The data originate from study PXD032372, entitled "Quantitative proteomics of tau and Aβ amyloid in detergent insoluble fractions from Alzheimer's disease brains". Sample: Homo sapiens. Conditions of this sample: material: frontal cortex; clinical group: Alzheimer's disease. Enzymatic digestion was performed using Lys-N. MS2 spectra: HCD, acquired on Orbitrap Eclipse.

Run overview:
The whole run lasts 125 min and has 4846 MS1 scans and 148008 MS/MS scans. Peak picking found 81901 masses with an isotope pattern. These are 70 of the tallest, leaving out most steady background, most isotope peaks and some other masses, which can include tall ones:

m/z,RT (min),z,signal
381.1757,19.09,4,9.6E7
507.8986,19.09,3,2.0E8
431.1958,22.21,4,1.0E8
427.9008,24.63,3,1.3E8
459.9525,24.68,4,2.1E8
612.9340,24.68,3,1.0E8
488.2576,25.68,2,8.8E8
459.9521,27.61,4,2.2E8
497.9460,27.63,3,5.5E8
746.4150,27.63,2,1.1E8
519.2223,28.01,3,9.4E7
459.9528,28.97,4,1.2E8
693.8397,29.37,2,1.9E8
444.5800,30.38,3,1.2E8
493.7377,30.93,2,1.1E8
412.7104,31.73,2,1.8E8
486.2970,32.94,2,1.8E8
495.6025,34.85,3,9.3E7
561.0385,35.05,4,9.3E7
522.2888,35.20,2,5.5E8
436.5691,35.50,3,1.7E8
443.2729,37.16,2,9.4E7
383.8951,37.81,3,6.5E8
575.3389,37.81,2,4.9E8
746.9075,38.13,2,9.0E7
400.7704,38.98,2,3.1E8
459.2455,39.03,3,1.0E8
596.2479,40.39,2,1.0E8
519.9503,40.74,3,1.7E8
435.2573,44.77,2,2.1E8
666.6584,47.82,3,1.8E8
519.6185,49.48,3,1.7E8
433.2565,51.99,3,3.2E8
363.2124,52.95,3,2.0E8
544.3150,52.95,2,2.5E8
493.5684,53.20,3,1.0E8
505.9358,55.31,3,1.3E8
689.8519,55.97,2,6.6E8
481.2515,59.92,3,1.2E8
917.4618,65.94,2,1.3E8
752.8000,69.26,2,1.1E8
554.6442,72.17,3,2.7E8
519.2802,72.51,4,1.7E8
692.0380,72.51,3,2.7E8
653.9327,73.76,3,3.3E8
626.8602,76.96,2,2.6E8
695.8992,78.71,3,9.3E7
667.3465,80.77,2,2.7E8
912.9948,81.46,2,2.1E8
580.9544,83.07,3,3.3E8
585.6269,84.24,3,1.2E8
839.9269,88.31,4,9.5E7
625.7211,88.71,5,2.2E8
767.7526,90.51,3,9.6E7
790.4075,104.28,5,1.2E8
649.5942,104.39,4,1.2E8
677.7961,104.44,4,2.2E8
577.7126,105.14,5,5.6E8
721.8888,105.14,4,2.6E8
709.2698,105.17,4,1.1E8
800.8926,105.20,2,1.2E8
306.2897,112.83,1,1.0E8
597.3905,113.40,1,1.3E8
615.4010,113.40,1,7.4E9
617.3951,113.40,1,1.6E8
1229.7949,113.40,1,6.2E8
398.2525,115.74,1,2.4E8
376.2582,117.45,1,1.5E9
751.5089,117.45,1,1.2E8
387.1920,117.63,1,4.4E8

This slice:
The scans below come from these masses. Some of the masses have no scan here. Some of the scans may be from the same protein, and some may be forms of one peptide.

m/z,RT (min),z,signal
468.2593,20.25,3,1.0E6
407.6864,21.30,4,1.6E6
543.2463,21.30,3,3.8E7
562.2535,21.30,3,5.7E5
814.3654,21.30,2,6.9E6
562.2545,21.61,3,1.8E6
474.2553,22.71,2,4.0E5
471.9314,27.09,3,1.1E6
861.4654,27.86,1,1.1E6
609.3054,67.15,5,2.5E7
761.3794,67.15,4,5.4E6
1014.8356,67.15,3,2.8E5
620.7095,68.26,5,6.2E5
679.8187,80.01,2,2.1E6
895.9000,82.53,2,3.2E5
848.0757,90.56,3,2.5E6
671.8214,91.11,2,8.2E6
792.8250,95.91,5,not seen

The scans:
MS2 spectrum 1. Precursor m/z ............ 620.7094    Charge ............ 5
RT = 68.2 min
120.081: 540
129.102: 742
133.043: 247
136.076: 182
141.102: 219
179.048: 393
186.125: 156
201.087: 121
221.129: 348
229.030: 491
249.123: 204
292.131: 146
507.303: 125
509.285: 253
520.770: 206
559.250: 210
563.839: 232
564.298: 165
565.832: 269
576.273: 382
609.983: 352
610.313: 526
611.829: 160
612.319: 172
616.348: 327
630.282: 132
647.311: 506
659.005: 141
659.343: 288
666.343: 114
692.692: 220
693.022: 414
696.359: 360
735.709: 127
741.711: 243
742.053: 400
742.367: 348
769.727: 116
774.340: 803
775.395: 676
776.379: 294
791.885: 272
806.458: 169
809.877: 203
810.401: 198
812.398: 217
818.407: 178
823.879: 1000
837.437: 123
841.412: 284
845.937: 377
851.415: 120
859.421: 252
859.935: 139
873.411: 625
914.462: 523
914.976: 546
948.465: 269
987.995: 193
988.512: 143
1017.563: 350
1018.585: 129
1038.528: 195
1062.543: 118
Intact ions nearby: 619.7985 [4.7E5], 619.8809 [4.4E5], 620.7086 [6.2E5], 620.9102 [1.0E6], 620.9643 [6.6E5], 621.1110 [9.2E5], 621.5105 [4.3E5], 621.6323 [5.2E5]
Plausible peptides:
- [+57.0215]-KEFNAETFTFHADIC[+57.0215]TLSEKERQIK - 0.45
- K[+57.0215]EFNAETFTFHADIC[+57.0215]TLSEKERQIK - 0.25
- KE[+57.0215]FNAETFTFHADIC[+57.0215]TLSEKERQIK - 0.15
The fragments leave the site open.
Source protein: Albumin (ALB, P02768)
Matched peaks (best match):
imm(F) 120.081
y1-H2O+ 129.102
imm(C(cam)) 133.043
b1+ 186.125
y8++ 509.285
b4-NH3+ 559.250
y14+++ 564.298
y9++ 565.832
b4+ 576.273
y15+++ 609.983
y15+++ isotope 610.313
y10++ 616.348
b5-NH3+ 630.282
b5+ 647.311
y16+++ 659.005
y16+++ isotope 659.343
y17+++ 692.692
y17+++ isotope 693.022
y11++ 696.359
y18+++ 741.711
y19+++ 775.395
y20+++ 818.407
y14-NH3++ 837.437
y14++ 845.937
y15++ 914.462
y16++ 987.995
y8+ 1017.563
y17++ 1038.528

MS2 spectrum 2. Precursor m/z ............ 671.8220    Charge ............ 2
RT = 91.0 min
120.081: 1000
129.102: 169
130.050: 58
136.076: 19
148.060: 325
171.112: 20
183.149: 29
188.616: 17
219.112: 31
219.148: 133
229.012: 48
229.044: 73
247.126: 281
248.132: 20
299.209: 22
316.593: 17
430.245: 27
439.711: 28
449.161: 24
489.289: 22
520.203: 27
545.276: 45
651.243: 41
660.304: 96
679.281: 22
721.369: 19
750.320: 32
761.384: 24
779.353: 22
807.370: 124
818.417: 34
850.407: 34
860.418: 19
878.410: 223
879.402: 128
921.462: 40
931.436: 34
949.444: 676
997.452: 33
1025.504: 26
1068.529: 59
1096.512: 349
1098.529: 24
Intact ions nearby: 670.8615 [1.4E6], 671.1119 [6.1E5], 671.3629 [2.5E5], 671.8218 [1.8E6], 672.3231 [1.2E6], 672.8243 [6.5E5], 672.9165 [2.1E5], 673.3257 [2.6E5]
Plausible peptides:
- KAVMDDFAAFVE - 0.99
Source protein: Albumin (ALB, P02768)
Matched peaks:
imm(F) 120.081
y1-H2O+ 130.050
y1+ 148.060
internal AV 171.112
internal FA 219.112
y2+ 247.126
b3+ 299.209
b4+ 430.245
b8++ 439.711
b5+ 545.276
b6+ 660.304
b7+ 807.370
a8+ 850.407
b8+ 878.410
b9-H2O+ 931.436
b9+ 949.444
b10+ 1096.512

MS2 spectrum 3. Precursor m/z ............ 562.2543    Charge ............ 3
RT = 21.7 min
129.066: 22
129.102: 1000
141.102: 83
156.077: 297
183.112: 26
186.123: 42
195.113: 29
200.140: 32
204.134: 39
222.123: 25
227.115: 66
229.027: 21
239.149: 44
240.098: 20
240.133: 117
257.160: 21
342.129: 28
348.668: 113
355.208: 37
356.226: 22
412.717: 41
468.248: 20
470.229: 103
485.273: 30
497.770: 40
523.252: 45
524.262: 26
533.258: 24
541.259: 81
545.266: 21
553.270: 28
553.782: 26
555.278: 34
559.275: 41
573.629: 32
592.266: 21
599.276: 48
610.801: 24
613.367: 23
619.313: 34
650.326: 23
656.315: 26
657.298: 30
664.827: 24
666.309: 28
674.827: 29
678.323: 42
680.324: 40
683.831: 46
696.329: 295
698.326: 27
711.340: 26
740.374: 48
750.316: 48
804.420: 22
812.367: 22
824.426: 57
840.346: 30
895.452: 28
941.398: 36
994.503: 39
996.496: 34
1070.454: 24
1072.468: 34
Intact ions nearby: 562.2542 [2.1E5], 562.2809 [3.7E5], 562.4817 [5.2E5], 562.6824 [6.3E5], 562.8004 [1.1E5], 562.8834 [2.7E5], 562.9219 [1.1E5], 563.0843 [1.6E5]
Plausible peptides:
- [+57.0215]-KADDKETC[+57.0215]FAEEGK - 0.25
- K[+57.0215]ADDKETC[+57.0215]FAEEGK - 0.10
The fragments leave the site open.
Source protein: Albumin (ALB, P02768), if the peptide is right
Matched peaks (best match):
y1-H2O+ 129.102
b1+ 186.123
y2+ 204.134
b2-H2O+ 239.149
b2-NH3+ 240.133
b2+ 257.160
y5+ 533.258
y11++ 657.298
y6+ 680.324
y13++ 750.316
y7+ 840.346
y8+ 941.398
y9+ 1070.454

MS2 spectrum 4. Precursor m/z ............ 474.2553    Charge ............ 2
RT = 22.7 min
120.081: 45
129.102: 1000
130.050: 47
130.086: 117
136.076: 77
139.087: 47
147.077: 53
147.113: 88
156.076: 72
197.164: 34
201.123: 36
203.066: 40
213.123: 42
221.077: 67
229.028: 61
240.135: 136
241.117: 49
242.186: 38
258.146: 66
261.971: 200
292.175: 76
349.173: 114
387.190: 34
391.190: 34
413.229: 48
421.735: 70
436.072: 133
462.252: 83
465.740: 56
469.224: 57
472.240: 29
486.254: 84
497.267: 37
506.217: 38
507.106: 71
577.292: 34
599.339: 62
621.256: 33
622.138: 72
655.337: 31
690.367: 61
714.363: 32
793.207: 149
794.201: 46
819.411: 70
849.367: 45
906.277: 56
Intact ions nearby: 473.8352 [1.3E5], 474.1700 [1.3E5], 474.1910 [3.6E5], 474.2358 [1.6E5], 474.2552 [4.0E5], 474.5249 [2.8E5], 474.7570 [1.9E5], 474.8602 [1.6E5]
Plausible peptides:
- KELDIKDS - 0.99
Source protein: ERC protein 2 (ERC2, O15083)
Matched peaks:
y2-H2O+ 203.066
y2+ 221.077
b2-H2O+ 240.135
b2-NH3+ 241.117
b2+ 258.146
y3+ 349.173
b7++ 421.735
y4+ 462.252
precursor-NH3++ 465.740
b4-NH3+ 469.224
internal DIKD 472.240
b4+ 486.254
y5+ 577.292
b5+ 599.339
y6+ 690.367
y7+ 819.411

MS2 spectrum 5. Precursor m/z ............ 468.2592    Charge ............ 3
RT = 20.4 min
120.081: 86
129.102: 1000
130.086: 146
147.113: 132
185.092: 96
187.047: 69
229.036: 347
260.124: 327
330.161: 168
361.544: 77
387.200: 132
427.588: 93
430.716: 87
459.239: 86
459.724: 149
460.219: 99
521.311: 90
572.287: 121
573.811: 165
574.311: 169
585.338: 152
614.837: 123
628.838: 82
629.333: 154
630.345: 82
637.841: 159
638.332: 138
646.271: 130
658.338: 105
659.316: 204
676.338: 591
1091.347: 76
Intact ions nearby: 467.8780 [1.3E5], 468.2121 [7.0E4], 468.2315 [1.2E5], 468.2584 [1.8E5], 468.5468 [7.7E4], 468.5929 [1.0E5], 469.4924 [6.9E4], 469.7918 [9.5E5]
Plausible peptides:
- KQTLNARDESIK - 0.90
Source protein: ERC protein 2 (ERC2, O15083) (or a close relative)
Matched peaks:
b2-H2O++ 120.081
y1-H2O+ 129.102
y1-NH3+ 130.086
y1+ 147.113
y4-NH3+ 459.239
b10++ 572.287
y10++ 573.811
y10++ isotope 574.311
b5+ 585.338
b11++ 628.838
y11-NH3++ 629.333
y11++ 637.841

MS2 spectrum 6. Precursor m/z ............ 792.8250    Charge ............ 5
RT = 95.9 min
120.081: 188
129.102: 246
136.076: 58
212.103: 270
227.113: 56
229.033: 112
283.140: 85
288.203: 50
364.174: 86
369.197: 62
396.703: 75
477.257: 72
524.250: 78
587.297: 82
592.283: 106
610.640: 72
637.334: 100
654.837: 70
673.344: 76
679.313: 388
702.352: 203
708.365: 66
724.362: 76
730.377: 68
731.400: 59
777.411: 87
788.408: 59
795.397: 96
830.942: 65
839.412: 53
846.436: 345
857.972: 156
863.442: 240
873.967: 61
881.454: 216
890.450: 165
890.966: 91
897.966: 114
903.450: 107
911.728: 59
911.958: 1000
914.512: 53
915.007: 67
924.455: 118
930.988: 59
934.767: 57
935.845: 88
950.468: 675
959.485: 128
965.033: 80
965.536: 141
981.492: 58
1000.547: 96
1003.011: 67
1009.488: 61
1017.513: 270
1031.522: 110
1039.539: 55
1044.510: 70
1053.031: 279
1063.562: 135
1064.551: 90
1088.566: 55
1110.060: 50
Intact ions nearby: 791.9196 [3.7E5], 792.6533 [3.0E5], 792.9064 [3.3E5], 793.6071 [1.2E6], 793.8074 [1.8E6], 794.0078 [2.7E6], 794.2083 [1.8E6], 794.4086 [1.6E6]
Plausible peptides:
- KDRVKSLQTDSSNTDTALATLEEALSEKERIIERL - 0.60
Source protein: ERC protein 2 (ERC2, O15083), if the peptide is right
Matched peaks:
y2+ 288.203
b12++ 673.344
b13++ 730.377
y14++ 857.972
y15++ 914.512
y15++ isotope 915.007
b17++ 924.455
y16++ 965.033
y16++ isotope 965.536
y17++ 1000.547

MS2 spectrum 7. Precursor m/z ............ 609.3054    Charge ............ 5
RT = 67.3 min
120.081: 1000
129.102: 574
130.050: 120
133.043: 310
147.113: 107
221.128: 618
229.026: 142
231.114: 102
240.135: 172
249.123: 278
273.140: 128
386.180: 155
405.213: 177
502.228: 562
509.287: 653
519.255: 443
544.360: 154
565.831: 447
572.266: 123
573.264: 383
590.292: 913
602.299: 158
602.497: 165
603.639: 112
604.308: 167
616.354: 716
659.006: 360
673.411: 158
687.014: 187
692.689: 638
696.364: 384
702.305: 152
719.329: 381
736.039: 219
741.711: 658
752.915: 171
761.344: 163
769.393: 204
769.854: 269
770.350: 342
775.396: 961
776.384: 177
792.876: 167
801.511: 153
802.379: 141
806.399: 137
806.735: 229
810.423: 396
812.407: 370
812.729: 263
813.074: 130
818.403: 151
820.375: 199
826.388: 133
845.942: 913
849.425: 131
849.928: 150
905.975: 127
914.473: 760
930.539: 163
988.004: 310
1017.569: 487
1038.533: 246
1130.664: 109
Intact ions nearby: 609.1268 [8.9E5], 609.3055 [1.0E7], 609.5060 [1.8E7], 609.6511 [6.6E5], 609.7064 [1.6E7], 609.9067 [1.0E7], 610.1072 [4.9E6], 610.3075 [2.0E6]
Plausible peptides:
- KEFNAETFTFHADIC[+57.0215]TLSEKERQIK - 0.99
Source protein: Albumin (ALB, P02768)
Matched peaks:
imm(F) 120.081
y1-H2O+ 129.102
imm(C(cam)) 133.043
y1+ 147.113
internal TF-CO 221.128
internal TF-H2O 231.114
b2-H2O+ 240.135
internal TF 249.123
internal TFH 386.180
b3+ 405.213
b4-NH3+ 502.228
y8++ 509.287
b4+ 519.255
y4+ 544.360
y9++ 565.831
b5-NH3+ 573.264
b5+ 590.292
y10++ 616.354
y16+++ 659.006
y17+++ 692.689
y11++ 696.364
b6-NH3+ 702.305
b6+ 719.329
y18+++ 741.711
y12++ 752.915
b13-NH3++ 761.344
b13++ 769.854
b13++ isotope 770.350
y19+++ 775.396
b7-H2O+ 802.379
y13++ 810.423
y20+++ 818.403
b7+ 820.375
b14++ 826.388
y14++ 845.942
y15++ 914.473
y7+ 930.539
y16++ 988.004
y8+ 1017.569
y17++ 1038.533
y9+ 1130.664

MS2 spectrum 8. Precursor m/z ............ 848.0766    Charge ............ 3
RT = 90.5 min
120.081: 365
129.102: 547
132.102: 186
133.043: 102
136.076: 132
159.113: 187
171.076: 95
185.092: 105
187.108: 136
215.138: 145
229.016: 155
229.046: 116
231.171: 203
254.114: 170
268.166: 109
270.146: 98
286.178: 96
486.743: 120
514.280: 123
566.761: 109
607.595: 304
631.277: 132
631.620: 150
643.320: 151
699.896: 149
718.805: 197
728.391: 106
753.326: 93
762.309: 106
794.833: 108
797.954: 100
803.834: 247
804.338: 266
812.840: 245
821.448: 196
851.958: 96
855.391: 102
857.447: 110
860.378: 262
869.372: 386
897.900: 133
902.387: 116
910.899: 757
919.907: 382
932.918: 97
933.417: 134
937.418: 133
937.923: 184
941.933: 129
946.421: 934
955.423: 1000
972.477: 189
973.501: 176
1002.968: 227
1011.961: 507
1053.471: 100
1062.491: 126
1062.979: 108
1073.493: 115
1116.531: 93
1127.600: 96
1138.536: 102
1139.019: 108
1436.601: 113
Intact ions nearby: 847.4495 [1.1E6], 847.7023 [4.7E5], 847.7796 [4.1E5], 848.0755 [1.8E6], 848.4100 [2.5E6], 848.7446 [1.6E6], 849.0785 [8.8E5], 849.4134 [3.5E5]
Plausible peptides:
- KTFHETLDC[+57.0215]C[+57.0215]GSSTLTALTTSVL - 0.99
Source protein: CD81 antigen (CD81, P60033)
Matched peaks:
imm(F) 120.081
y1+ 132.102
imm(C(cam)) 133.043
internal SV-CO 159.113
internal SV 187.108
internal TL 215.138
y2+ 231.171
internal LTA-H2O 268.166
internal LTA 286.178
b8++ 486.743
b4+ 514.280
b9++ 566.761
b5+ 643.320
b12++ 718.805
b13++ 762.309
b14-H2O++ 803.834
b14-NH3++ 804.338
b14++ 812.840
b7+ 857.447
b15-H2O++ 860.378
b15++ 869.372
b16-H2O++ 910.899
b16++ 919.907
b17-H2O++ 946.421
b17++ 955.423
b8+ 972.477
b18-H2O++ 1002.968
b18++ 1011.961
b19-H2O++ 1053.471
b19++ 1062.491
b12+ 1436.601

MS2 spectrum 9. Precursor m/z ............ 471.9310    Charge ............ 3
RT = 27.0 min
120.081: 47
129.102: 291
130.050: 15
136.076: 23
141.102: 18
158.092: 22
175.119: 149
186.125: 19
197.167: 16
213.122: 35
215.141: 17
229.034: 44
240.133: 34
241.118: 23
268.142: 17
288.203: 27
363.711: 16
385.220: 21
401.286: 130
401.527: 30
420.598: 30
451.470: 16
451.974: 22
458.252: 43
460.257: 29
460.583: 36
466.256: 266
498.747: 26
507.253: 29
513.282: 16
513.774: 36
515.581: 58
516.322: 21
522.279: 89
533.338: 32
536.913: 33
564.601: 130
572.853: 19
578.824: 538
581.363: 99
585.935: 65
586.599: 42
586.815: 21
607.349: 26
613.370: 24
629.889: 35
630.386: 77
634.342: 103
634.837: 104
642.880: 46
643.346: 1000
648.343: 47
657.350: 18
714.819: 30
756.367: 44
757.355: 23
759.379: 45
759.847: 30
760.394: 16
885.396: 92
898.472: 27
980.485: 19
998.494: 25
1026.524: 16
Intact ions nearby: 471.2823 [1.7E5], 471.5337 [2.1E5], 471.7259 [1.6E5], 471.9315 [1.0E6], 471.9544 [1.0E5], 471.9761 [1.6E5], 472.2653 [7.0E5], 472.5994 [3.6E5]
Plausible peptides:
- KELQRENDLLR - 0.99
Source protein: ERC protein 2 (ERC2, O15083)
Matched peaks:
y1-NH3+ 158.092
y1+ 175.119
b2-H2O+ 240.133
b2-NH3+ 241.118
y2+ 288.203
y3+ 401.286
y7++ 458.252
precursor-NH3+++ 466.256
b8++ 507.253
y8-H2O++ 513.282
y8-NH3++ 513.774
y8++ 522.279
y9++ 578.824
y10-H2O++ 634.342
y10-NH3++ 634.837
y10++ 643.346
b7+ 898.472
y8-NH3+ 1026.524

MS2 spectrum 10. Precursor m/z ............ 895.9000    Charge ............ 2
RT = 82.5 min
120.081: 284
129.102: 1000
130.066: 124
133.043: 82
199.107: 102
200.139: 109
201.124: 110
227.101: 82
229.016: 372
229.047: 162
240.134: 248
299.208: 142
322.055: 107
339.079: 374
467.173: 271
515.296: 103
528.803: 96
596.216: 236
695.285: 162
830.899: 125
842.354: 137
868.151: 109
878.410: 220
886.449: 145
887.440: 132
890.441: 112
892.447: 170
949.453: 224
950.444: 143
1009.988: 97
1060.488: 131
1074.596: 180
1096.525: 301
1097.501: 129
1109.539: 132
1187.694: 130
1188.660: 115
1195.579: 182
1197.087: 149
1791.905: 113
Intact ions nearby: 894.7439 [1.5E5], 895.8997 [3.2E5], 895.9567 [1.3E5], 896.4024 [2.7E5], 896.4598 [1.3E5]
Relative to scan 2, the neutral mass is about 448.16 Da heavier. The peaks in common include that scan's b3+, b8+ and b9+. Shifted by that mass: that scan's y1+ to 596.216 (y4+ here), y2+ to 695.285 (y5+ here).
Plausible peptides:
- KAVMDDFAAFVEKC[+57.0215]C[+57.0215] - 0.99
Source protein: Albumin (ALB, P02768)
Matched peaks:
imm(F) 120.081
imm(C(cam)) 133.043
b2+ 200.139
b3+ 299.208
y2+ 339.079
y3+ 467.173
y4+ 596.216
y5+ 695.285
y6+ 842.354
b8+ 878.410
b9+ 949.453
b11+ 1195.579

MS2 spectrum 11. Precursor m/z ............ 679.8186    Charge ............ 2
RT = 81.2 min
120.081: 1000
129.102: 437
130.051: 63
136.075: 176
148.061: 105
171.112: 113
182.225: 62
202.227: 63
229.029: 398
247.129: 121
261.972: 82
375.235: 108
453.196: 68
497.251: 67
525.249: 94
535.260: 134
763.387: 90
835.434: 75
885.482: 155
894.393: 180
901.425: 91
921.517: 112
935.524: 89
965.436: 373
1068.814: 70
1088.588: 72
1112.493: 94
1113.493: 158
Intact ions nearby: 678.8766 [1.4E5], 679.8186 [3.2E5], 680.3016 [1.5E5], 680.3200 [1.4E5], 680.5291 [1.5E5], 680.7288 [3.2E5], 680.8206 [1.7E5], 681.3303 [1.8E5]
Relative to scan 2, this peptide measures about 15.99 Da heavier. The peaks in common include scan 2's y1+ and y2+. Moved by the same mass: that scan's b8+ to 894.393, b9+ to 965.436, b10+ to 1112.493.
Plausible peptides:
- KAVM[+15.9949]DDFAAFVE - 0.90
Source protein: Albumin (ALB, P02768)
Matched peaks:
imm(F) 120.081
y1-H2O+ 130.051
y1+ 148.061
internal AV 171.112
y2+ 247.129
b8+ 894.393
b9+ 965.436
b10+ 1112.493

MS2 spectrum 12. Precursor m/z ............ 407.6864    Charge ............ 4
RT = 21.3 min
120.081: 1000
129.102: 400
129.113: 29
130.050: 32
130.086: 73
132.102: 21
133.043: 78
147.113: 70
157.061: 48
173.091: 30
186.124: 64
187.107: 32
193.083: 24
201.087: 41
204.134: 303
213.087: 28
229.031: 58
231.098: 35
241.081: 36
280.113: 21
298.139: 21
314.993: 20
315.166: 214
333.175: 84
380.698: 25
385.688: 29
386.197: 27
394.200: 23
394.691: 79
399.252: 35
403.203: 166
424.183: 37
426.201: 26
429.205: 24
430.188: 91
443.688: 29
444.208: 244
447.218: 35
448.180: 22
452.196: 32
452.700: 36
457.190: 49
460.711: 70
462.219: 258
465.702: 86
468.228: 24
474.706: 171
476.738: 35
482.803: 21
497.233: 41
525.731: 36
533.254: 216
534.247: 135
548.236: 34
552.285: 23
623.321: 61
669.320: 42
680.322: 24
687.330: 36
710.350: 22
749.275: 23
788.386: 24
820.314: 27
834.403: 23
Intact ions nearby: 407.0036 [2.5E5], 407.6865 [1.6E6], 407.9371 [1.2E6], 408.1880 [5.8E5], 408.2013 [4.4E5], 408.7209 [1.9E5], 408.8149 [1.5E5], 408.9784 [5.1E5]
Plausible peptides:
- KADDKETC[+57.0215]FAEEGK - 0.99
Source protein: Albumin (ALB, P02768)
Matched peaks:
imm(F) 120.081
y1-H2O+ 129.102
y1-NH3+ 130.086
imm(C(cam)) 133.043
y1+ 147.113
internal AE-CO 173.091
y2-H2O+ 186.124
y2-NH3+ 187.107
internal AE 201.087
y2+ 204.134
internal ET-H2O 213.087
internal ET 231.098
b3-NH3+ 298.139
b3+ 315.166
y3+ 333.175
b7-H2O++ 385.688
b7++ 394.691
b4+ 430.188
y4-H2O+ 444.208
y4+ 462.219
b8-H2O++ 465.702
b8++ 474.706
y5+ 533.254
b9++ 548.236
b6-H2O+ 669.320
y6+ 680.322
b6+ 687.330
b7+ 788.386

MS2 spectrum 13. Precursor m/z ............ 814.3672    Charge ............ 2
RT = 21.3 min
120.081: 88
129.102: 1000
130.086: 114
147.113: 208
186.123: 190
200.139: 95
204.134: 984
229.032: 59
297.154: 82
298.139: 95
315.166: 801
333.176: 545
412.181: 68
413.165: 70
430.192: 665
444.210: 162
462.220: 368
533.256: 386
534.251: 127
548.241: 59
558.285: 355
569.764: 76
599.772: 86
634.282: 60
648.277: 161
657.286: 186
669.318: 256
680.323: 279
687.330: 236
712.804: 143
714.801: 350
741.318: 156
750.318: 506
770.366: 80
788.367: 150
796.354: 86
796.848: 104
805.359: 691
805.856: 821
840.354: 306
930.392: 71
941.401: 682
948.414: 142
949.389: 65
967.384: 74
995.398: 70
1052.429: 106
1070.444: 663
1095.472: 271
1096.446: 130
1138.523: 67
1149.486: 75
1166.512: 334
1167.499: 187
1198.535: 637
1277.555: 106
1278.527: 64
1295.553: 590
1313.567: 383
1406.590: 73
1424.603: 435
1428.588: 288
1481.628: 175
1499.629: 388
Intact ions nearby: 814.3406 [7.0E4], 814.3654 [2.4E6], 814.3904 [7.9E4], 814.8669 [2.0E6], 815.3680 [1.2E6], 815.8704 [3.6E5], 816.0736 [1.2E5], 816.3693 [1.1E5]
The same neutral mass as scan 12, at another charge and at about the same time. The peaks in common include that scan's b6+, b9++, y1+, y2+, y3+, y4+, y5+ and y6+.
Plausible peptides:
- KADDKETC[+57.0215]FAEEGK - 0.99
Source protein: Albumin (ALB, P02768)
Matched peaks:
imm(F) 120.081
y1-H2O+ 129.102
y1-NH3+ 130.086
y1+ 147.113
y2-H2O+ 186.123
b2+ 200.139
y2+ 204.134
b3-H2O+ 297.154
b3-NH3+ 298.139
b3+ 315.166
y3+ 333.176
b4-H2O+ 412.181
b4-NH3+ 413.165
b4+ 430.192
y4-H2O+ 444.210
y4+ 462.220
y5+ 533.256
b9++ 548.241
b5+ 558.285
y10++ 599.772
b11++ 648.277
y11++ 657.286
b6-H2O+ 669.318
y6+ 680.323
b6+ 687.330
b12++ 712.804
y12++ 714.801
b13++ 741.318
y13++ 750.318
b7-H2O+ 770.366
precursor-H2O++ 805.359
precursor-NH3++ 805.856
y7+ 840.354
b8-H2O+ 930.392
y8+ 941.401
b8+ 948.414
y9-H2O+ 1052.429
y9+ 1070.444
b9+ 1095.472
a10+ 1138.523
b10-NH3+ 1149.486
b10+ 1166.512
y10+ 1198.535
b11-H2O+ 1277.555
b11-NH3+ 1278.527
b11+ 1295.553
y11+ 1313.567
b12-H2O+ 1406.590
b12+ 1424.603
y12+ 1428.588
b13+ 1481.628
y13+ 1499.629

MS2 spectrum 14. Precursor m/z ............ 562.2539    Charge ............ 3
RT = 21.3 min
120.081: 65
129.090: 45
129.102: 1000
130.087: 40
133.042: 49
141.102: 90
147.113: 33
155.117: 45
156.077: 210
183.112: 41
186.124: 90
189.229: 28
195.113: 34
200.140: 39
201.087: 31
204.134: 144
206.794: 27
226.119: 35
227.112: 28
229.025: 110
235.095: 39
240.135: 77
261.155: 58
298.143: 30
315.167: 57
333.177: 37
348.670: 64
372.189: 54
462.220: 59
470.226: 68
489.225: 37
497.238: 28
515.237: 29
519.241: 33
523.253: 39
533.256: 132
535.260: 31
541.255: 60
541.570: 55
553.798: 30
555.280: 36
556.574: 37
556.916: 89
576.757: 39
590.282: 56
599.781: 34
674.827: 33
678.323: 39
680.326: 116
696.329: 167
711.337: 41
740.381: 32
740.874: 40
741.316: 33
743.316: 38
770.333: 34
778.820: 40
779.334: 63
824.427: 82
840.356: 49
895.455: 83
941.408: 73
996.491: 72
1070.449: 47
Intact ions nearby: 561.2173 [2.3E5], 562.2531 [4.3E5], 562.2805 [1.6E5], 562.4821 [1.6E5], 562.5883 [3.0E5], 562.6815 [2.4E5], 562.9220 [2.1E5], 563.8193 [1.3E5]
Against scan 13, this peptide measures about 57.02 Da heavier. Recurring here: scan 13's y3+, y4+, y5+, y6+, y7+, y8+, y9+ and y10++. Shifted by that mass, divided by the ion's charge: that scan's b3+ to 372.189, b9++ to 576.757, b12++ to 741.316, y12++ to 743.316.
Plausible peptides:
- KAD[+57.0215]DKETC[+57.0215]FAEEGK - 0.50
- KADD[+57.0215]KETC[+57.0215]FAEEGK - 0.15
- KADDK[+57.0215]ETC[+57.0215]FAEEGK - 0.05
The fragments leave the site open.
Source protein: Albumin (ALB, P02768), if the peptide is right
Matched peaks (best match):
imm(F) 120.081
y1-H2O+ 129.102
y1-NH3+ 130.087
imm(C(cam)) 133.042
y1+ 147.113
b2-NH3+ 183.112
y2-H2O+ 186.124
b2+ 200.140
y2+ 204.134
y3-H2O+ 315.167
y3+ 333.177
b3+ 372.189
y4+ 462.220
y5+ 533.256
precursor-NH3+++ 556.574
b9++ 576.757
y10++ 599.781
y6+ 680.326
b12++ 741.316
y12++ 743.316
y7+ 840.356
y8+ 941.408
y9+ 1070.449

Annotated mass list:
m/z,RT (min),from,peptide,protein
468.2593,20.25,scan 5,KQTLNARDESIK,ERC2 (or a close relative)
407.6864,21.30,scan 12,KADDKETC[+57.0215]FAEEGK,ALB
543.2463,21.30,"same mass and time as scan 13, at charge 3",KADDKETC[+57.0215]FAEEGK,ALB
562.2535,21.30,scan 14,KAD[+57.0215]DKETC[+57.0215]FAEEGK (uncertain),"ALB, if the peptide is right"
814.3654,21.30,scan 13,KADDKETC[+57.0215]FAEEGK,ALB
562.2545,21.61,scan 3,[+57.0215]-KADDKETC[+57.0215]FAEEGK (only a guess),"ALB, if the peptide is right"
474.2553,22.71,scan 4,KELDIKDS,ERC2
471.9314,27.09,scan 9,KELQRENDLLR,ERC2
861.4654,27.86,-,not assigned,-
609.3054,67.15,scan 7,KEFNAETFTFHADIC[+57.0215]TLSEKERQIK,ALB
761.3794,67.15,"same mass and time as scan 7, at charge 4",KEFNAETFTFHADIC[+57.0215]TLSEKERQIK,ALB
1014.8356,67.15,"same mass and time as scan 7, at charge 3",KEFNAETFTFHADIC[+57.0215]TLSEKERQIK,ALB
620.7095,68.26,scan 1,[+57.0215]-KEFNAETFTFHADIC[+57.0215]TLSEKERQIK (site uncertain),ALB
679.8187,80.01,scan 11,KAVM[+15.9949]DDFAAFVE,ALB
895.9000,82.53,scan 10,KAVMDDFAAFVEKC[+57.0215]C[+57.0215],ALB
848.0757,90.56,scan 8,KTFHETLDC[+57.0215]C[+57.0215]GSSTLTALTTSVL,CD81
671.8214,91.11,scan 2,KAVMDDFAAFVE,ALB
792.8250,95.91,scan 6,KDRVKSLQTDSSNTDTALATLEEALSEKERIIERL (uncertain),"ERC2, if the peptide is right"

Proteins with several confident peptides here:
- Scans 1, 2, 7, 10, 11, 12 and 13: 4 peptides of Albumin (ALB, P02768). These scans cover residues 524-548 and 569-597 of its 609 residues. Scans 3 and 14 may belong here too.
- Scans 4, 5 and 9: 3 peptides of ERC protein 2 (ERC2, O15083). These scans cover residues 155-173 and 295-306 of its 957 residues. 1 of the peptides could also come from a close relative. Scan 6 may belong here too.